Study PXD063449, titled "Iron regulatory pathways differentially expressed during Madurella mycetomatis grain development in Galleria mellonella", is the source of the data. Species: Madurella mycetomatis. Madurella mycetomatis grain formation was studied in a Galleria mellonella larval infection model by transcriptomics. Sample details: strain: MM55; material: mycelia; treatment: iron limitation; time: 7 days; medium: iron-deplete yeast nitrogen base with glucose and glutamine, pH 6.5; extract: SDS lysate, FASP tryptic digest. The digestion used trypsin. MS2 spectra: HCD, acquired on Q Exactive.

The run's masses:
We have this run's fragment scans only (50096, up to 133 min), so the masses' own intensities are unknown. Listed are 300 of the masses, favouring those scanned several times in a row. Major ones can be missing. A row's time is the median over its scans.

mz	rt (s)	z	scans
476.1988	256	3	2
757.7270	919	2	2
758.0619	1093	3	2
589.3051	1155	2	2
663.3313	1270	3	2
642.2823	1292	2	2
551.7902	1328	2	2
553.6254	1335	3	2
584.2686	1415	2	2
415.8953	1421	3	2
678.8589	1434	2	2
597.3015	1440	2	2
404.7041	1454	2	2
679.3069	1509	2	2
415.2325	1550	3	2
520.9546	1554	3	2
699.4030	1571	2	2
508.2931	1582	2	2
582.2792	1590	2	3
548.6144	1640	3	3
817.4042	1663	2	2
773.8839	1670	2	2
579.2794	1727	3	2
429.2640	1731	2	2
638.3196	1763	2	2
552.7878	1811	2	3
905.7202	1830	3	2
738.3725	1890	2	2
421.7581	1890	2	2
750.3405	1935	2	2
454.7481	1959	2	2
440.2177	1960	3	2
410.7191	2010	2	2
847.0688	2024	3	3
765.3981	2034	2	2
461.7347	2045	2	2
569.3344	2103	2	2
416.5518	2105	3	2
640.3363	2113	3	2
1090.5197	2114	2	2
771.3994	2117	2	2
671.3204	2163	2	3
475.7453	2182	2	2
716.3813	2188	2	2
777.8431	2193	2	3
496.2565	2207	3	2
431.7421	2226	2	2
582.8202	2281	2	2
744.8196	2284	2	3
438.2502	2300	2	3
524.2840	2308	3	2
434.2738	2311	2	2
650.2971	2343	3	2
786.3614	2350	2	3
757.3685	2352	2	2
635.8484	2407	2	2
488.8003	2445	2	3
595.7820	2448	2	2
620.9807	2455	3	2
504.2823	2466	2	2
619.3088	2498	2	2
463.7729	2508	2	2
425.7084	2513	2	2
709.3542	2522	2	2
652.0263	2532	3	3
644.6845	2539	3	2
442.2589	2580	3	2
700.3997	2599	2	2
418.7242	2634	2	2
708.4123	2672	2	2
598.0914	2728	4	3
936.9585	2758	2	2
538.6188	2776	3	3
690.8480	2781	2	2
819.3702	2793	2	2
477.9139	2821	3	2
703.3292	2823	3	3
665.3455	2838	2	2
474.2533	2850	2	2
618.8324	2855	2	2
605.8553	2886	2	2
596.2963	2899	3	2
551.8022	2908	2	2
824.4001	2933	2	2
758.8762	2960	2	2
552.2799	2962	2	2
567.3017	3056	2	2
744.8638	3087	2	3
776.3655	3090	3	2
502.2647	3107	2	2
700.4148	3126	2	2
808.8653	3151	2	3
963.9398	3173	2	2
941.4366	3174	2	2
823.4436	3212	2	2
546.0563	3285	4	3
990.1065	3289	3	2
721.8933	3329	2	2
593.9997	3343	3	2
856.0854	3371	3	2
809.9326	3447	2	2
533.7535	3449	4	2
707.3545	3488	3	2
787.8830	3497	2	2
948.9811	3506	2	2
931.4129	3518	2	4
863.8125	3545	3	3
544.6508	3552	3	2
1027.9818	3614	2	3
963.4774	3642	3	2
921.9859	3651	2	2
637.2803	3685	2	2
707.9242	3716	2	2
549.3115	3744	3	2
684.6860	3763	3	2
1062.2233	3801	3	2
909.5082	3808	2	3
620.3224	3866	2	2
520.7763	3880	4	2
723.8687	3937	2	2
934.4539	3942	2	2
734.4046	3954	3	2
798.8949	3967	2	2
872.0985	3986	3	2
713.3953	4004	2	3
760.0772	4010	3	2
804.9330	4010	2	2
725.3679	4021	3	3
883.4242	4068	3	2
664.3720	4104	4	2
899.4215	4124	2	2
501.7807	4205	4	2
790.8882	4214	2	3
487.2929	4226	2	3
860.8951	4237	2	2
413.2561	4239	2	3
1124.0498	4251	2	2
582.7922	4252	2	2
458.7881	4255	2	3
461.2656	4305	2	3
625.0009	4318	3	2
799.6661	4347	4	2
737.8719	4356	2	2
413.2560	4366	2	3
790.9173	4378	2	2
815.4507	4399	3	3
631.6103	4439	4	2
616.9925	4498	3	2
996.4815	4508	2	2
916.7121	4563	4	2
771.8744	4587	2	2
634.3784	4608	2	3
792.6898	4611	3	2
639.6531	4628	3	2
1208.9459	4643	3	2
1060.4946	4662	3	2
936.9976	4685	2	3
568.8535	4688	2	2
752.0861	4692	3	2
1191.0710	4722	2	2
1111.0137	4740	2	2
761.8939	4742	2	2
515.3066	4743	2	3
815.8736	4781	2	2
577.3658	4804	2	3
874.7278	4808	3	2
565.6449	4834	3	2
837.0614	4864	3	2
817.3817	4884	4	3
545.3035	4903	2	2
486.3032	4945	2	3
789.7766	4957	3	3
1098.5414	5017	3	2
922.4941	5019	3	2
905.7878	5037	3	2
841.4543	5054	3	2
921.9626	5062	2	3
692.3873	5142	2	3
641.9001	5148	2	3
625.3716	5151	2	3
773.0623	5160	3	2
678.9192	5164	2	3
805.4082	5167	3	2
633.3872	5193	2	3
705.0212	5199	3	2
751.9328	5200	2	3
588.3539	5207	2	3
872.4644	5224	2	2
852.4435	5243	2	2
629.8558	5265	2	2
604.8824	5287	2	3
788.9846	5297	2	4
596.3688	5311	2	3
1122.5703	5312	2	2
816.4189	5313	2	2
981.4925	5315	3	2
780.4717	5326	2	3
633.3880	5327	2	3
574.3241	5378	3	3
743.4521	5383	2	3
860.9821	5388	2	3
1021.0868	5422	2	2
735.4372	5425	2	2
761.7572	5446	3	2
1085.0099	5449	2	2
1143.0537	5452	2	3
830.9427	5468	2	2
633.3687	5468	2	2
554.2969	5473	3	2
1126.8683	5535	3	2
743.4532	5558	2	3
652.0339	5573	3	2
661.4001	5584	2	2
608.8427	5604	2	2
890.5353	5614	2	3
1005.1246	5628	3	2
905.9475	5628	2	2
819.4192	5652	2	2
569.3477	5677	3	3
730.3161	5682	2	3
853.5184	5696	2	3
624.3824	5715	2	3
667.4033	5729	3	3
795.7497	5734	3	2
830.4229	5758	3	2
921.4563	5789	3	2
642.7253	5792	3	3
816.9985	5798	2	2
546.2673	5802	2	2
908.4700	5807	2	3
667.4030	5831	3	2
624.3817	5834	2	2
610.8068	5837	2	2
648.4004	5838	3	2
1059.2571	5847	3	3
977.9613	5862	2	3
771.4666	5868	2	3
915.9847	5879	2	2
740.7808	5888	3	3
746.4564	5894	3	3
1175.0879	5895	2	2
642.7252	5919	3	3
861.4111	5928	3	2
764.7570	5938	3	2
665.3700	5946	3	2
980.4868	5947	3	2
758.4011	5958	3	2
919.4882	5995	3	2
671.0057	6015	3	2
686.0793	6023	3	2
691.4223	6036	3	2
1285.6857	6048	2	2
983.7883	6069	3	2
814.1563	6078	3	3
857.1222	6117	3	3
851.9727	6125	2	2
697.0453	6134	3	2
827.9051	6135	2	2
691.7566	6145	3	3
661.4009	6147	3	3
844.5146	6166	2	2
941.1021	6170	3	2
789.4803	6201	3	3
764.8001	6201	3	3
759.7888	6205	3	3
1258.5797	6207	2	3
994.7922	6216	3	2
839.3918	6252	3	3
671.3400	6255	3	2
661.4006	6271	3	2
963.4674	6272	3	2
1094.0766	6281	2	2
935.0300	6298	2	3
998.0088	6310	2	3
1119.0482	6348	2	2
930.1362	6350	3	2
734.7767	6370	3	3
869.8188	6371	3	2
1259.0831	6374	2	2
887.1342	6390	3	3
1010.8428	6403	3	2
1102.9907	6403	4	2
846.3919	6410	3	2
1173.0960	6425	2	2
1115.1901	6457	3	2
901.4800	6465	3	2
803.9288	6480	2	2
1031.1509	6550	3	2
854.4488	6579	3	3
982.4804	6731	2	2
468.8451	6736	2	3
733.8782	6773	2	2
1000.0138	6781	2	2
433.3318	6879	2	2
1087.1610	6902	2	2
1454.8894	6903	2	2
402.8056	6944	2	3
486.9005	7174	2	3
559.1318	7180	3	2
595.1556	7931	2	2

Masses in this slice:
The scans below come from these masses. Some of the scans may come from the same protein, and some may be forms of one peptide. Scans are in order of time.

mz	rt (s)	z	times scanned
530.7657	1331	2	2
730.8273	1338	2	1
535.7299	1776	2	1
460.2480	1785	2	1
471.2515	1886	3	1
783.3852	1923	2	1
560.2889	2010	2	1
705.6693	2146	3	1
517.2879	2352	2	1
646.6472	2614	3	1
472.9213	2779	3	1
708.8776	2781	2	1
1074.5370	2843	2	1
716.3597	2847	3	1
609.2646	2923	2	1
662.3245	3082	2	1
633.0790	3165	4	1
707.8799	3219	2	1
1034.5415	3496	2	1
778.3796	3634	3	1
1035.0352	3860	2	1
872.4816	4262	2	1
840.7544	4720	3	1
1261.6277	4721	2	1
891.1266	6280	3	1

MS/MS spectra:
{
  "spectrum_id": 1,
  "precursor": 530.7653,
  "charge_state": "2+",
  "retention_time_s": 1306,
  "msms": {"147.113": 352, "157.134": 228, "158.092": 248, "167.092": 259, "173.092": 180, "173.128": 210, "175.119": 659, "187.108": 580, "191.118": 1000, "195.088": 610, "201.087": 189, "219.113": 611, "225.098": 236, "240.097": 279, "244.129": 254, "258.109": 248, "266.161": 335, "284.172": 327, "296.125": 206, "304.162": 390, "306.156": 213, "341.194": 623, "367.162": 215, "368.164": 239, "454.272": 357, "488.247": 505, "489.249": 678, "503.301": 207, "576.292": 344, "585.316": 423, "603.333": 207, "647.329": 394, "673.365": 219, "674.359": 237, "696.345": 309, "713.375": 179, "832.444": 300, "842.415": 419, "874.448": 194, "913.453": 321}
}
Call: FAEQMIGHK (confidence 99%)
Peak annotations: 147.113 is y1, 191.118 is a2, 219.113 is b2, 266.161 is y2-H2O, 284.172 is y2, 341.194 is y3, 454.272 is y4, 585.316 is y5, 696.345 is y6-NH3, 713.375 is y6, 842.415 is y7, 913.453 is y8

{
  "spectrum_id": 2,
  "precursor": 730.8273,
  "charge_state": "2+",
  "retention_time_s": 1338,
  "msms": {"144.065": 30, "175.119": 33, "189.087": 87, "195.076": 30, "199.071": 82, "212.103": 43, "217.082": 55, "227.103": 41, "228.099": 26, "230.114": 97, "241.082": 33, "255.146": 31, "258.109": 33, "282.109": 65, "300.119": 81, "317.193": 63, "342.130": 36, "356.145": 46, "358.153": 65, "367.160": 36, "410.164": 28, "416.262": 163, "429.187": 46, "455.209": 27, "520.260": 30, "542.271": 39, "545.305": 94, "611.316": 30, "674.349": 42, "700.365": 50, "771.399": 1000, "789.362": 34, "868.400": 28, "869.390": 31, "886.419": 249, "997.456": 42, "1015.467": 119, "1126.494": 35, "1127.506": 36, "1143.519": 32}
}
Call: DTTQEDPEEVRAA (confidence 99%)
Peak annotations: 189.087 is a2, 199.071 is b2-H2O, 212.103 is internal-TQ-H2O, 217.082 is b2, 227.103 is internal-PE, 230.114 is internal-TQ, 258.109 is internal-QE, 300.119 is b3-H2O, 317.193 is y3, 342.130 is internal-EDP, 356.145 is internal-PEE, 416.262 is y4, 545.305 is y5, 611.316 is internal-PEEVR, 674.349 is y6, 771.399 is y7, 869.390 is y8-NH3, 886.419 is y8, 997.456 is y9-H2O, 1015.467 is y9, 1126.494 is y10-NH3, 1127.506 is y10-NH3 13C, 1143.519 is y10

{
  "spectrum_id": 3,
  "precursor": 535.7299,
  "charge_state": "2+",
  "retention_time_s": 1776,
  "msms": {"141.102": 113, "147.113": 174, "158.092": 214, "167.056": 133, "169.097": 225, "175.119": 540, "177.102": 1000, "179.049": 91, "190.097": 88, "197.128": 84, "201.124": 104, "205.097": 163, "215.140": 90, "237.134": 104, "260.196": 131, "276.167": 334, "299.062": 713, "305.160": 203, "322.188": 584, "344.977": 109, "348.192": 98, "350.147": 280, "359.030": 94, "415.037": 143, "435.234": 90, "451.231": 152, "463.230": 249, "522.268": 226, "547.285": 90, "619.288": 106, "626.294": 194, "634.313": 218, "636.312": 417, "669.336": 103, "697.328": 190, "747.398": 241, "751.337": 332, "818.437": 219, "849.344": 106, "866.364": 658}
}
Call: GFDDNAEFR (confidence 99%)
Peak annotations: 158.092 is y1-NH3, 175.119 is y1, 177.102 is a2, 205.097 is b2, 305.160 is y2-NH3, 322.188 is y2, 451.231 is y3, 522.268 is y4, 619.288 is y5-NH3, 636.312 is y5, 751.337 is y6, 849.344 is y7-NH3, 866.364 is y7

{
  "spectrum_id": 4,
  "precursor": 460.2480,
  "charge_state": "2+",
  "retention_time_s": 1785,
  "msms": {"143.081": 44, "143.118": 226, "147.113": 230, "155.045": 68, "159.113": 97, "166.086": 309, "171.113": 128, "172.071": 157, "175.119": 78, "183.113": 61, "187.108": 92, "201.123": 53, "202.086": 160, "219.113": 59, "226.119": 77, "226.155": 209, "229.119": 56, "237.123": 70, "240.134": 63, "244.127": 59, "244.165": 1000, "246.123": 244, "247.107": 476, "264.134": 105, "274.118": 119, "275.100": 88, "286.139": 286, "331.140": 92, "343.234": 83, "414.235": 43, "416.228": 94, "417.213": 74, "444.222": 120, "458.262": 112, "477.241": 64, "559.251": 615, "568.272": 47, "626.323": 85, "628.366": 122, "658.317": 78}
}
Call: QYGIDVPK (confidence 99%)
Peak annotations: 143.118 is internal-GI-CO, 147.113 is y1, 171.113 is internal-GI, 201.123 is internal-ID-CO, 226.155 is y2-H2O, 229.119 is internal-ID, 244.165 is y2, 264.134 is a2, 274.118 is b2-H2O, 275.100 is b2-NH3, 286.139 is internal-GID, 331.140 is b3-H2O, 343.234 is y3, 444.222 is b4-H2O, 458.262 is y4, 559.251 is b5-H2O, 628.366 is y6, 658.317 is b6-H2O

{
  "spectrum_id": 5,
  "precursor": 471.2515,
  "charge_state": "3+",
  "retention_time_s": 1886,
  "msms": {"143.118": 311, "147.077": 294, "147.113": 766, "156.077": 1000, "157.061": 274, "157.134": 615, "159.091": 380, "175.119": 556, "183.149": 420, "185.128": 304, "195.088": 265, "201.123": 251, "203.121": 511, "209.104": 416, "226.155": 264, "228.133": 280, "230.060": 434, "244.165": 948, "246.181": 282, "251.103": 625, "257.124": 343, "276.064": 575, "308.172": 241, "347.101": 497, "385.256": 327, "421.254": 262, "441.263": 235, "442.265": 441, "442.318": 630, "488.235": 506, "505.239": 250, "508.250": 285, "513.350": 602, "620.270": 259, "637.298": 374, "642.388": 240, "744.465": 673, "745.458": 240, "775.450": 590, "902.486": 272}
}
Call: C(+57.02)DAIAHGLINTVK (confidence 99%)
Peak annotations: 147.113 is y1, 246.181 is y2, 276.064 is b2, 347.101 is b3, 441.263 is y8++, 744.465 is y7

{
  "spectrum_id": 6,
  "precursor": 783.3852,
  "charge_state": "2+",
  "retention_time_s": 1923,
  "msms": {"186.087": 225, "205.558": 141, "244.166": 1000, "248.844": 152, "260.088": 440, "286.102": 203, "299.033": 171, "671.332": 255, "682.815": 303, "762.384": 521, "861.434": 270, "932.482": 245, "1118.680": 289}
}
Call: DGSMAVGQVSFKDPK (confidence 60%); anything else (confidence 40%)
Peak annotations: 244.166 is y2, 260.088 is b3

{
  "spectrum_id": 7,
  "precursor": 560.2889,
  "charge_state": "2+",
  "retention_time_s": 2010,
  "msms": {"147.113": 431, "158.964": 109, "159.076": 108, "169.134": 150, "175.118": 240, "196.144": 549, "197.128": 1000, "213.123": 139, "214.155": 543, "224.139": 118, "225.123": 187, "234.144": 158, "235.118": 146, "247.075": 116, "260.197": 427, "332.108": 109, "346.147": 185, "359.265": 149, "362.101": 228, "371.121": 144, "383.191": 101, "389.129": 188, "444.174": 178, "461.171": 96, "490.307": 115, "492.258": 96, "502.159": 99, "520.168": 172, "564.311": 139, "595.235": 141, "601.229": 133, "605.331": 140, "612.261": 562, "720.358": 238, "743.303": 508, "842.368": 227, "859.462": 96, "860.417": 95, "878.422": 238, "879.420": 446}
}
Call: QIGTDDMVIK (confidence 99%)
Peak annotations: 147.113 is y1, 159.076 is internal-GT, 214.155 is a2, 224.139 is b2-H2O, 225.123 is b2-NH3, 247.075 is internal-DM, 260.197 is y2, 332.108 is internal-TDD, 359.265 is y3, 362.101 is internal-DDM, 383.191 is b4-NH3, 389.129 is internal-GTDD, 461.171 is internal-DDMV, 490.307 is y4, 605.331 is y5, 612.261 is b6-H2O, 720.358 is y6, 743.303 is b7-H2O, 842.368 is b8-H2O, 860.417 is y8-H2O, 878.422 is y8

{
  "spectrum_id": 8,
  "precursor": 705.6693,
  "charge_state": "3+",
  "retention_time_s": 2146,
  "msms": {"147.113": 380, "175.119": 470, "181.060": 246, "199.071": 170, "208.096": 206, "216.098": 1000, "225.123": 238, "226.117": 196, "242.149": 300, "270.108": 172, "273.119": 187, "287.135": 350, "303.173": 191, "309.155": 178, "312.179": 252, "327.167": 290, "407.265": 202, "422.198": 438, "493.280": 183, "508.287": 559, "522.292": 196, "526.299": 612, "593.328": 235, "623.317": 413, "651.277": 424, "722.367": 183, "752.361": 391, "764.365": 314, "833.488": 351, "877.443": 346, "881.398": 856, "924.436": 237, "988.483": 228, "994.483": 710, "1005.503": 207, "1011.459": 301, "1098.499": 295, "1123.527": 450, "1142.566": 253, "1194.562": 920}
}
Call: LQGTNMEQAHQLINDSGMK (confidence 90%)
Peak annotations: 147.113 is y1, 225.123 is b2-NH3, 242.149 is b2, 651.277 is y6, 764.365 is y7, 877.443 is y8, 988.483 is y9-NH3, 1005.503 is y9, 1142.566 is y10

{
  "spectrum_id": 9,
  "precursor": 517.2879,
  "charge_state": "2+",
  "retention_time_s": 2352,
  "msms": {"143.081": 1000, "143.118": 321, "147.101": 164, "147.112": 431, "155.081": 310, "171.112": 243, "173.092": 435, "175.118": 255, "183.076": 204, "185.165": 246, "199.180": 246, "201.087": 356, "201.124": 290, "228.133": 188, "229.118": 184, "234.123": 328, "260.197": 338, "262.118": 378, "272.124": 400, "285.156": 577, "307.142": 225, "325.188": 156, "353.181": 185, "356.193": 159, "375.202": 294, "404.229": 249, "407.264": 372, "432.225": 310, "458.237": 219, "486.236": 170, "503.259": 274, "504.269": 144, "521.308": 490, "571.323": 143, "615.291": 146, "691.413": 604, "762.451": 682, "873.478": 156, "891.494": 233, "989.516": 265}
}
Call: AAEAGLNFIK (confidence 99%)
Peak annotations: 143.081 is b2, 147.112 is y1, 260.197 is y2, 272.124 is b3, 285.156 is internal-GLN, 356.193 is internal-AGLN, 375.202 is internal-LNF, 407.264 is y3, 432.225 is internal-GLNF, 521.308 is y4, 691.413 is y6, 762.451 is y7, 873.478 is y8-H2O, 891.494 is y8

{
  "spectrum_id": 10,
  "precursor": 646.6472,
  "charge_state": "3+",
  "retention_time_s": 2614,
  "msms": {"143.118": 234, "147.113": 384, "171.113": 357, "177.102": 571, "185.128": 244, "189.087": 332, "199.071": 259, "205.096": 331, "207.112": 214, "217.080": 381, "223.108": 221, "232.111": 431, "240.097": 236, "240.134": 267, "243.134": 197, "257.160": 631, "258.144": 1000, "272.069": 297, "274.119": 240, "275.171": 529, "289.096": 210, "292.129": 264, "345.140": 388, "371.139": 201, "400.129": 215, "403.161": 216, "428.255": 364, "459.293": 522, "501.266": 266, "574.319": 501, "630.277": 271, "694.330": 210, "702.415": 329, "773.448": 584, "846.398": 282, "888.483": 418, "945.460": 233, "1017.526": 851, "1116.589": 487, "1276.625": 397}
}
Call: LGFSEQC(+57.02)VEDAKDAIQK (confidence 99%)
Peak annotations: 143.118 is a2, 147.113 is y1, 171.113 is b2, 177.102 is internal-GF-CO, 185.128 is internal-AI, 189.087 is internal-SE-CO, 199.071 is internal-SE-H2O, 205.096 is internal-GF, 217.080 is internal-SE, 257.160 is y2-H2O, 258.144 is y2-NH3, 274.119 is internal-GFS-H2O, 275.171 is y2, 289.096 is internal-QC(+57.02), 292.129 is internal-GFS, 345.140 is internal-SEQ, 459.293 is y4, 574.319 is y5, 694.330 is y12-NH3++, 702.415 is y6, 773.448 is y7, 888.483 is y8, 1017.526 is y9, 1116.589 is y10, 1276.625 is y11

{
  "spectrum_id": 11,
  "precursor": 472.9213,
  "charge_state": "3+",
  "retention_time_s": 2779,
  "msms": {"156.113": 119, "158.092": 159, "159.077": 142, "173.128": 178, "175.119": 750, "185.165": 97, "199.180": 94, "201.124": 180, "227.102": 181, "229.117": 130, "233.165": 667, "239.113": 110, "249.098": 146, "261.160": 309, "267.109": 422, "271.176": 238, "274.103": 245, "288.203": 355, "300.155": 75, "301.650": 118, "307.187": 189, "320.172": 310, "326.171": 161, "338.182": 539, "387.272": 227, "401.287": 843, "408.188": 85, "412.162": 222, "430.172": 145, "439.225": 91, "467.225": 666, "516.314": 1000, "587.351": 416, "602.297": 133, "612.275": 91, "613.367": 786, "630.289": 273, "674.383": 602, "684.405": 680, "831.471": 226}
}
Call: SIHEYLSADLLR (confidence 99%)
Peak annotations: 158.092 is y1-NH3, 159.077 is internal-SA, 173.128 is a2, 175.119 is y1, 201.124 is b2, 229.117 is internal-DL, 239.113 is internal-HE-CO, 249.098 is internal-HE-H2O, 267.109 is internal-HE, 271.176 is y2-NH3, 274.103 is internal-SAD, 288.203 is y2, 300.155 is internal-ADL, 320.172 is b3-H2O, 338.182 is b3, 401.287 is y3, 412.162 is internal-HEY-H2O, 430.172 is internal-HEY, 467.225 is b4, 516.314 is y4, 587.351 is y5, 602.297 is a5, 612.275 is b5-H2O, 630.289 is b5, 674.383 is y6

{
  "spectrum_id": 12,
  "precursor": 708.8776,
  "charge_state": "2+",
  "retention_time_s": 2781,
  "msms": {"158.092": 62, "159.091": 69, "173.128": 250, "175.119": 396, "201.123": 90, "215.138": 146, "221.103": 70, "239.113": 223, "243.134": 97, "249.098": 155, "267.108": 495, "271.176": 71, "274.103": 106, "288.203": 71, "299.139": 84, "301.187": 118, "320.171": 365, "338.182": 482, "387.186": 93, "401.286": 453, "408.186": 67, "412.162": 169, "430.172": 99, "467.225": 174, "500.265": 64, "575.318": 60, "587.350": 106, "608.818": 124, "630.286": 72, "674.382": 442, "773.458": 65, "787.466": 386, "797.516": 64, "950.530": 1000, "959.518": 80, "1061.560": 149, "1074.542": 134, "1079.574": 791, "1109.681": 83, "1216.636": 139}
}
The same neutral mass as scan 11, in a different charge state and at about the same time. The peaks in common include that scan's b3, b4, b5, y1, y2, y3, y5 and y6.
Call: SIHEYLSADLLR (confidence 99%)
Peak annotations: 158.092 is y1-NH3, 173.128 is a2, 175.119 is y1, 201.123 is b2, 239.113 is internal-HE-CO, 249.098 is internal-HE-H2O, 267.108 is internal-HE, 271.176 is y2-NH3, 274.103 is internal-SAD, 288.203 is y2, 320.171 is b3-H2O, 338.182 is b3, 387.186 is internal-LSAD, 401.286 is y3, 412.162 is internal-HEY-H2O, 430.172 is internal-HEY, 467.225 is b4, 587.350 is y5, 608.818 is y10++, 630.286 is b5, 674.382 is y6, 787.466 is y7, 950.530 is y8, 1061.560 is y9-H2O, 1079.574 is y9, 1216.636 is y10

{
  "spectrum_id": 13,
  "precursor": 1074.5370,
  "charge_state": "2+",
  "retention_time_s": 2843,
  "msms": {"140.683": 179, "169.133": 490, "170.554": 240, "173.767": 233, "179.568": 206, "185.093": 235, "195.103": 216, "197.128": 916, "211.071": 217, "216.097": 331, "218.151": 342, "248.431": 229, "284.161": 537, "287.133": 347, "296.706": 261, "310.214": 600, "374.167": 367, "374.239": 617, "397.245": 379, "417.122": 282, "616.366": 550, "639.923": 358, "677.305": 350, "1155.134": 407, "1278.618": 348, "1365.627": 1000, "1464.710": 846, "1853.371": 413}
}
Call: ASQSPVIVSSSQGGMDIEGVAK as its M+1 isotope (confidence 90%)
Peak annotations: 218.151 is y2, 284.161 is internal-SPV, 287.133 is b3, 310.214 is internal-PVI, 374.167 is b4, 374.239 is y4, 397.245 is internal-SPVI, 616.366 is y6, 1278.618 is y13, 1365.627 is y14, 1464.710 is y15

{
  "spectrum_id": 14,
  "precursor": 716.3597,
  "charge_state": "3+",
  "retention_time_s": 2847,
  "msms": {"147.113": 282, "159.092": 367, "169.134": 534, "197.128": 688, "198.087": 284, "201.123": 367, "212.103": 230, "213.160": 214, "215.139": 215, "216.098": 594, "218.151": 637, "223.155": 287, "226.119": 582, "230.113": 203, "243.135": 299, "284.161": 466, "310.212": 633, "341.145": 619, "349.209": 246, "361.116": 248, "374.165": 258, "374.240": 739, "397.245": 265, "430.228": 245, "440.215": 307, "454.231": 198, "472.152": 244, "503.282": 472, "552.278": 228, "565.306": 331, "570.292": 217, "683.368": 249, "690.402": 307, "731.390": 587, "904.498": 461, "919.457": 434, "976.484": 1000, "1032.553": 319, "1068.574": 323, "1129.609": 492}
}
Call: ASQSPVIVSSSQGGMDIEGVAK (confidence 90%)
Peak annotations: 147.113 is y1, 201.123 is y2-NH3, 218.151 is y2, 243.135 is y5-H2O++, 284.161 is internal-SPV, 310.212 is internal-PVI, 361.116 is internal-GGMD, 374.165 is b4, 374.240 is y4, 397.245 is internal-SPVI, 503.282 is y5, 552.278 is b6-H2O, 570.292 is b6, 683.368 is b7, 731.390 is y7, 919.457 is y9, 976.484 is y10

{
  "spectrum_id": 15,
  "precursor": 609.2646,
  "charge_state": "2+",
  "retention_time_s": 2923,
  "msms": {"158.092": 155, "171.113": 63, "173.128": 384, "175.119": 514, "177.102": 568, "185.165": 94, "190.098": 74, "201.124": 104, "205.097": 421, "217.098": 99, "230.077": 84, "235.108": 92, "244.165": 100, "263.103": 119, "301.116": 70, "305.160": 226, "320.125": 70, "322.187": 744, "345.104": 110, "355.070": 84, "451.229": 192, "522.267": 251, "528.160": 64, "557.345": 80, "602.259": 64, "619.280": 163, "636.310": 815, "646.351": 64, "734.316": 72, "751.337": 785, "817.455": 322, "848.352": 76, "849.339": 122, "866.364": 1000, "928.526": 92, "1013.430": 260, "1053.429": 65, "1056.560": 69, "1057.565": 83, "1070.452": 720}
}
Compared with scan 3, the neutral mass is about 147.07 Da heavier. Shared peaks include that scan's y1, y2, y3, y4, y5, y6 and y7.
Call: FGFDDNAEFR (confidence 99%)
Peak annotations: 158.092 is y1-NH3, 175.119 is y1, 177.102 is a2, 205.097 is b2, 230.077 is internal-DN, 235.108 is internal-FD-CO, 263.103 is internal-FD, 301.116 is internal-DNA, 305.160 is y2-NH3, 320.125 is internal-GFD, 322.187 is y2, 345.104 is internal-DDN, 451.229 is y3, 522.267 is y4, 619.280 is y5-NH3, 636.310 is y5, 734.316 is y6-NH3, 751.337 is y6, 848.352 is y7-H2O, 849.339 is y7-NH3, 866.364 is y7, 1013.430 is y8, 1053.429 is y9-NH3, 1070.452 is y9

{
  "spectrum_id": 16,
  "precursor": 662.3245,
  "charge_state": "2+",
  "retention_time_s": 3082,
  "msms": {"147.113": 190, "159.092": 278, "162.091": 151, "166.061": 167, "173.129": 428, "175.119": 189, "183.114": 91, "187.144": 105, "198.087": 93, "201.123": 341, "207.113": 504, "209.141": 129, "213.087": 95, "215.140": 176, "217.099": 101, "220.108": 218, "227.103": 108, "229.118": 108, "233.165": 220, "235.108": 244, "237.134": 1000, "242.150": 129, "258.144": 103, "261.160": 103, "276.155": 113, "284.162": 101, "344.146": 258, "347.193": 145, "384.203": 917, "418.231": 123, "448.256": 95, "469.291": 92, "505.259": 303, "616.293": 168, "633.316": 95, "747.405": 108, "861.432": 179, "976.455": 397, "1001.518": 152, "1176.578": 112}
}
Call: FSIDDLQSAAEK (confidence 99%)
Peak annotations: 147.113 is y1, 207.113 is a2, 217.099 is b2-H2O, 235.108 is b2, 258.144 is y2-H2O, 276.155 is y2, 344.146 is internal-IDD, 347.193 is y3, 418.231 is y4, 505.259 is y5, 616.293 is y6-NH3, 633.316 is y6, 861.432 is y8, 976.455 is y9, 1176.578 is y11

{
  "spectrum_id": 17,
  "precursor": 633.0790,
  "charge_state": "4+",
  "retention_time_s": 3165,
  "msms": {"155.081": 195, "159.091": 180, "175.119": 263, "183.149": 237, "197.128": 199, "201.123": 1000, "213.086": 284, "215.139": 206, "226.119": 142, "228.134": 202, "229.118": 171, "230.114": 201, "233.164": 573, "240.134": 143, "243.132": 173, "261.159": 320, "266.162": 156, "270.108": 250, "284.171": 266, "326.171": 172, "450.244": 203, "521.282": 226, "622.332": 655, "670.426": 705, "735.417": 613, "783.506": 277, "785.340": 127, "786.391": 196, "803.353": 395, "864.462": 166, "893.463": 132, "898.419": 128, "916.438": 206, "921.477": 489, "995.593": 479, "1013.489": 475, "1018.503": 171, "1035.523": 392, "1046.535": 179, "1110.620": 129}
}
Call: IFLEKDATQIEINPLSETSDHK as its M+1 isotope (confidence 90%)
Peak annotations: 233.164 is a2, 261.159 is b2, 266.162 is y2-H2O, 284.171 is y2, 785.340 is y7-H2O, 803.353 is y7, 898.419 is y8-H2O, 916.438 is y8, 1013.489 is y9

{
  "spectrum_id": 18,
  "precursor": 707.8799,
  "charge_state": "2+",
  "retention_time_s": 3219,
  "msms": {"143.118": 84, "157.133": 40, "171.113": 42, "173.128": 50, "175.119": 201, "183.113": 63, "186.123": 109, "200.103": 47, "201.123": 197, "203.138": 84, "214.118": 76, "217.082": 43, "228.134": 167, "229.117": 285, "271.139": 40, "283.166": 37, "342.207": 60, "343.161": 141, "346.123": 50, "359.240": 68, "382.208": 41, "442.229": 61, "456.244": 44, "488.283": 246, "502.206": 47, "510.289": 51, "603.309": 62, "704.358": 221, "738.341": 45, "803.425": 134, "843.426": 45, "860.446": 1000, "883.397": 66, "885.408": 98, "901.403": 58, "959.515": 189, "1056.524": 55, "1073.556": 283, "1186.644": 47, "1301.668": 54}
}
Call: IDINVGVTDEIAR (confidence 99%)
Peak annotations: 175.119 is y1, 186.123 is internal-NV-CO, 201.123 is a2, 214.118 is internal-NV, 217.082 is internal-TD, 228.134 is internal-IN, 229.117 is b2, 271.139 is internal-NVG, 343.161 is internal-DIN, 346.123 is internal-TDE, 359.240 is y3, 442.229 is internal-DINV, 456.244 is b4, 488.283 is y4, 603.309 is y5, 704.358 is y6, 803.425 is y7, 843.426 is y8-NH3, 860.446 is y8, 959.515 is y9, 1056.524 is b10, 1073.556 is y10, 1186.644 is y11, 1301.668 is y12

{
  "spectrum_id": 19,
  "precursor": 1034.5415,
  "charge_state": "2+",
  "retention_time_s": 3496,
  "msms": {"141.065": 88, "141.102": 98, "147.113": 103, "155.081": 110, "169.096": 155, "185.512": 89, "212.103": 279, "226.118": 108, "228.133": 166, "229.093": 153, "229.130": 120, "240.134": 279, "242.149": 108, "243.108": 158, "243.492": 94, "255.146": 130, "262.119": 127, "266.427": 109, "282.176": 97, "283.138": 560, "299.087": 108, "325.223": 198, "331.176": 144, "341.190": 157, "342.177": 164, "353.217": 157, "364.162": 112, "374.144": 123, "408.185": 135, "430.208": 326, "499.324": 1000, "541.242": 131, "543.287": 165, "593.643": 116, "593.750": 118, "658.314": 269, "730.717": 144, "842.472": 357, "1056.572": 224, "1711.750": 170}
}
Call: LNGGQPANFLDVGGGATPAAIK (confidence 90%)
Peak annotations: 147.113 is y1, 228.133 is b2, 229.093 is internal-NGG, 240.134 is internal-PAA, 243.108 is internal-GGQ, 283.138 is internal-GQP, 342.177 is b4, 353.217 is internal-PAAI, 430.208 is internal-PANF, 499.324 is y5, 658.314 is internal-PANFLD, 842.472 is y10, 1056.572 is y12

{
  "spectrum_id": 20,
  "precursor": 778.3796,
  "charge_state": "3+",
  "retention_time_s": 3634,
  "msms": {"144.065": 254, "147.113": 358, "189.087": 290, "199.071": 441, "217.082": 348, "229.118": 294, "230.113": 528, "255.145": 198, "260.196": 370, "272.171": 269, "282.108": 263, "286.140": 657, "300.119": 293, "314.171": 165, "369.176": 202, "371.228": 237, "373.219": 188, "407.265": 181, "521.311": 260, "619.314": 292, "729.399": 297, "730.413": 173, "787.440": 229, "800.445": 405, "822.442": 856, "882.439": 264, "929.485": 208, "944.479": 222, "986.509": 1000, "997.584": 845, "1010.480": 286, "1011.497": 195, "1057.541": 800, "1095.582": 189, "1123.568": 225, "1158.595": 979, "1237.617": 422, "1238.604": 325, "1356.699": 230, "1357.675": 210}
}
Compared with scan 9, this peptide measures about 1299.56 Da heavier. The peaks in common include that scan's y1, y2, y3 and y4.
Call: DTTQEDPEEVRAAEAGLNFIK (confidence 90%)
Peak annotations: 147.113 is y1, 189.087 is a2, 199.071 is b2-H2O, 217.082 is b2, 260.196 is y2, 300.119 is b3-H2O, 373.219 is y7-NH3++, 407.265 is y3, 521.311 is y4, 822.442 is y15++, 944.479 is y17++

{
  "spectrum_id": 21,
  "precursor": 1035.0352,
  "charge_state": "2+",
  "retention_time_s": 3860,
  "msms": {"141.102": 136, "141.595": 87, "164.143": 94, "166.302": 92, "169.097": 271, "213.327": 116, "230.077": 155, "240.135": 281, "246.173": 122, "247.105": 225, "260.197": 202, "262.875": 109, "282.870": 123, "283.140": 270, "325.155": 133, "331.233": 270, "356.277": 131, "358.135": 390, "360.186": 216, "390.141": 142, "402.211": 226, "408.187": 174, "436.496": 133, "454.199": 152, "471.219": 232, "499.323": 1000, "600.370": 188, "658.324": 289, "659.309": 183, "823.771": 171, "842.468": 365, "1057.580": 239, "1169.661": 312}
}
Call: LN(+0.98)GGQPANFLDVGGGATPAAIK (confidence 80%); anything else (confidence 20%)
Peak annotations: 230.077 is internal-N(+0.98)GG, 240.135 is internal-PAA, 260.197 is y2, 283.140 is internal-GQP, 331.233 is y3, 358.135 is internal-N(+0.98)GGQ, 471.219 is b5, 499.323 is y5, 600.370 is y6, 842.468 is y10, 1169.661 is y13

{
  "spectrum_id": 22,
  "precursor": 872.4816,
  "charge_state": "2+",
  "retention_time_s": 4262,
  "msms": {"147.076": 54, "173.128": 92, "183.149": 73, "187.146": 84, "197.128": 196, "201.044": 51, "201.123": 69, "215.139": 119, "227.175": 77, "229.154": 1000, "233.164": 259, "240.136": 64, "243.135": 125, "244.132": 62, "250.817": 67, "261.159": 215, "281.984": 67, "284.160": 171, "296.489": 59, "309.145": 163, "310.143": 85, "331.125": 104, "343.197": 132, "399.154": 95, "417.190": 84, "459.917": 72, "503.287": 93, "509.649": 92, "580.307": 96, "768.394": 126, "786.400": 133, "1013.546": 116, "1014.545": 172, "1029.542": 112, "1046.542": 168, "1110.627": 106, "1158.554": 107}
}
Call: IFLEKDATQIEINPL (confidence 85%); anything else (confidence 15%)
Peak annotations: 229.154 is y2, 233.164 is a2, 261.159 is b2, 343.197 is y3, 503.287 is b4, 1046.542 is b9

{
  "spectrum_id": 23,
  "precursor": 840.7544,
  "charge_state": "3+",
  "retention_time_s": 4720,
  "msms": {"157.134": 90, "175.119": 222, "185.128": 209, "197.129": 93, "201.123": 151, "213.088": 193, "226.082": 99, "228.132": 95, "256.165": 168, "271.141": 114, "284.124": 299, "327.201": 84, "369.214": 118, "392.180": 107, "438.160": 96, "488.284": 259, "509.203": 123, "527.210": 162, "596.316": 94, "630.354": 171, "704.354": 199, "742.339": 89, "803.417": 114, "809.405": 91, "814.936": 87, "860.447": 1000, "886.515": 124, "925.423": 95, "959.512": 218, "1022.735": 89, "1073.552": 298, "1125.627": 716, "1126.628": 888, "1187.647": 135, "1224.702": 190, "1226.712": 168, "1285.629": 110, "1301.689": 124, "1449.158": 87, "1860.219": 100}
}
Relative to scan 18, the neutral mass is about 1105.50 Da heavier. The peaks in common include that scan's y1, y4, y6, y7, y8, y9, y10 and y12.
Call: ENPDAITTTYIDINVGVTDEIAR (confidence 90%)
Peak annotations: 175.119 is y1, 226.082 is b2-H2O, 256.165 is internal-VGV, 271.141 is internal-NVG, 284.124 is internal-PDA, 327.201 is internal-INV, 392.180 is internal-YID, 438.160 is b4-H2O, 488.284 is y4, 509.203 is b5-H2O, 527.210 is b5, 704.354 is y6, 803.417 is y7, 860.447 is y8, 925.423 is b9-H2O, 959.512 is y9, 1073.552 is y10, 1301.689 is y12

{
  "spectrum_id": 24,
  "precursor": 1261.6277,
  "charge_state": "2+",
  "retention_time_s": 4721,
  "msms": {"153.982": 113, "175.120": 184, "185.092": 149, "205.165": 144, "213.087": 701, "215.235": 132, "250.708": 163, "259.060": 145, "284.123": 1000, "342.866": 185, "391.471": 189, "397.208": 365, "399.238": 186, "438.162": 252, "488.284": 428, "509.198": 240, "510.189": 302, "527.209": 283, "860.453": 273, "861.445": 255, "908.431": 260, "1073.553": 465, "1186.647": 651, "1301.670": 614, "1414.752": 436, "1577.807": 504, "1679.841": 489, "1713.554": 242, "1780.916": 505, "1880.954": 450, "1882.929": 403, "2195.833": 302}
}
Call: ENPDAITTTYIDINVGVTDEIAR as its M+2 isotope (confidence 90%)
Peak annotations: 175.120 is y1, 185.092 is internal-PD-CO, 213.087 is internal-PD, 284.123 is internal-PDA, 397.208 is internal-PDAI, 438.162 is b4-H2O, 488.284 is y4, 509.198 is b5-H2O, 510.189 is b5-NH3, 527.209 is b5, 860.453 is y8, 1073.553 is y10, 1186.647 is y11, 1301.670 is y12, 1414.752 is y13, 1577.807 is y14, 1880.954 is y17

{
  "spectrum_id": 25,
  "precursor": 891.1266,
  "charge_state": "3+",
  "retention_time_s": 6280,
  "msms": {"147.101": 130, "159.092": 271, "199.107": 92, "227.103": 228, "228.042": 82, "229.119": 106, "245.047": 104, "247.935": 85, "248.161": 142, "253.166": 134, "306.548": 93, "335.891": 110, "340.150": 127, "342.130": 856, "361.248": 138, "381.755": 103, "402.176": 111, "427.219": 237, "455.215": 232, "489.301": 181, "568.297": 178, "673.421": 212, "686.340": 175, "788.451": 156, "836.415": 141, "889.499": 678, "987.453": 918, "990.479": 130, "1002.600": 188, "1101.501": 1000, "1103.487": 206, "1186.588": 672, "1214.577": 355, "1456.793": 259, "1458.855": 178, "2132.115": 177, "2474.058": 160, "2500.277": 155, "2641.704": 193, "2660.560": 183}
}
Call: LREGETWDNIPEDLLTDLAQLTK as its M+1 isotope (confidence 99%)
Peak annotations: 159.092 is immonium W, 199.107 is internal-PE-CO, 227.103 is internal-PE, 229.119 is internal-DL, 248.161 is y2, 253.166 is b2-NH3, 342.130 is internal-PED, 361.248 is y3, 455.215 is internal-IPED, 489.301 is y4, 568.297 is internal-PEDLL, 673.421 is y6, 686.340 is b6, 788.451 is y7, 889.499 is y8, 987.453 is b8, 990.479 is b17-H2O++, 1002.600 is y9, 1101.501 is b9, 1186.588 is a10, 1214.577 is b10, 1456.793 is y13

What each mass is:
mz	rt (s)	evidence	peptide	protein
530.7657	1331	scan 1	FAEQMIGHK	Succinate--CoA ligase [ADP-forming] subunit beta, mitochondrial (A0A175WI77)
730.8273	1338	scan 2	DTTQEDPEEVRAA	Succinate--CoA ligase [ADP-forming] subunit beta, mitochondrial (A0A175WI77)
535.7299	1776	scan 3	GFDDNAEFR	Succinate--CoA ligase [ADP-forming] subunit beta, mitochondrial (A0A175WI77)
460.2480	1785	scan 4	QYGIDVPK	Succinate--CoA ligase [ADP-forming] subunit beta, mitochondrial (A0A175WI77)
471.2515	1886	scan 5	C(+57.02)DAIAHGLINTVK	Succinate--CoA ligase [ADP-forming] subunit beta, mitochondrial (A0A175WI77)
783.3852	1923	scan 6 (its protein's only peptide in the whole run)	DGSMAVGQVSFKDPK (uncertain)	Coiled-coil domain-containing protein 25 (A0A175WBD7), if the peptide is right (rests on one peptide)
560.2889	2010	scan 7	QIGTDDMVIK	Succinate--CoA ligase [ADP-forming] subunit beta, mitochondrial (A0A175WI77)
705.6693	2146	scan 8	LQGTNMEQAHQLINDSGMK	Succinate--CoA ligase [ADP-forming] subunit beta, mitochondrial (A0A175WI77)
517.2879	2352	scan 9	AAEAGLNFIK	Succinate--CoA ligase [ADP-forming] subunit beta, mitochondrial (A0A175WI77)
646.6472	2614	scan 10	LGFSEQC(+57.02)VEDAKDAIQK	Succinate--CoA ligase [ADP-forming] subunit beta, mitochondrial (A0A175WI77)
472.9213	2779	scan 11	SIHEYLSADLLR	Succinate--CoA ligase [ADP-forming] subunit beta, mitochondrial (A0A175WI77)
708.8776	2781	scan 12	SIHEYLSADLLR	Succinate--CoA ligase [ADP-forming] subunit beta, mitochondrial (A0A175WI77)
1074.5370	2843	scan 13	ASQSPVIVSSSQGGMDIEGVAK as its M+1 isotope	Succinate--CoA ligase [ADP-forming] subunit beta, mitochondrial (A0A175WI77)
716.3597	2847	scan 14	ASQSPVIVSSSQGGMDIEGVAK	Succinate--CoA ligase [ADP-forming] subunit beta, mitochondrial (A0A175WI77)
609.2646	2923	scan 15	FGFDDNAEFR	Succinate--CoA ligase [ADP-forming] subunit beta, mitochondrial (A0A175WI77)
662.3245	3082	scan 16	FSIDDLQSAAEK	Succinate--CoA ligase [ADP-forming] subunit beta, mitochondrial (A0A175WI77)
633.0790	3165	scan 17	IFLEKDATQIEINPLSETSDHK as its M+1 isotope	Succinate--CoA ligase [ADP-forming] subunit beta, mitochondrial (A0A175WI77)
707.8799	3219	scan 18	IDINVGVTDEIAR	Succinate--CoA ligase [ADP-forming] subunit beta, mitochondrial (A0A175WI77)
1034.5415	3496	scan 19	LNGGQPANFLDVGGGATPAAIK	Succinate--CoA ligase [ADP-forming] subunit beta, mitochondrial (A0A175WI77)
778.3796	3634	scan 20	DTTQEDPEEVRAAEAGLNFIK	Succinate--CoA ligase [ADP-forming] subunit beta, mitochondrial (A0A175WI77)
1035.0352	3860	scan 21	LN(+0.98)GGQPANFLDVGGGATPAAIK (uncertain)	Succinate--CoA ligase [ADP-forming] subunit beta, mitochondrial (A0A175WI77), if the peptide is right
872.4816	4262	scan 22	IFLEKDATQIEINPL	Succinate--CoA ligase [ADP-forming] subunit beta, mitochondrial (A0A175WI77)
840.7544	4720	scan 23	ENPDAITTTYIDINVGVTDEIAR	Succinate--CoA ligase [ADP-forming] subunit beta, mitochondrial (A0A175WI77)
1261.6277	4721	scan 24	ENPDAITTTYIDINVGVTDEIAR as its M+2 isotope	Succinate--CoA ligase [ADP-forming] subunit beta, mitochondrial (A0A175WI77)
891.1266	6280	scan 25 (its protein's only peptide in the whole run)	LREGETWDNIPEDLLTDLAQLTK as its M+1 isotope	Coiled-coil domain-containing protein 25 (A0A175WBD7) (rests on one peptide)

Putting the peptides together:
- Scans 1, 2, 3, 4, 5, 7, 8, 9, 10, 11, 12, 13, 14, 15, 16, 17, 18, 19, 20, 22, 23 and 24: 19 peptides of Succinate--CoA ligase [ADP-forming] subunit beta, mitochondrial (MMYC01_200763, A0A175WI77). These scans cover residues 36-55, 71-80, 113-121, 158-202, 208-224, 228-249, 257-266, 275-295, 319-340, 366-378, 390-408 and 410-421 of its 445 residues. Scan 21 may belong here too.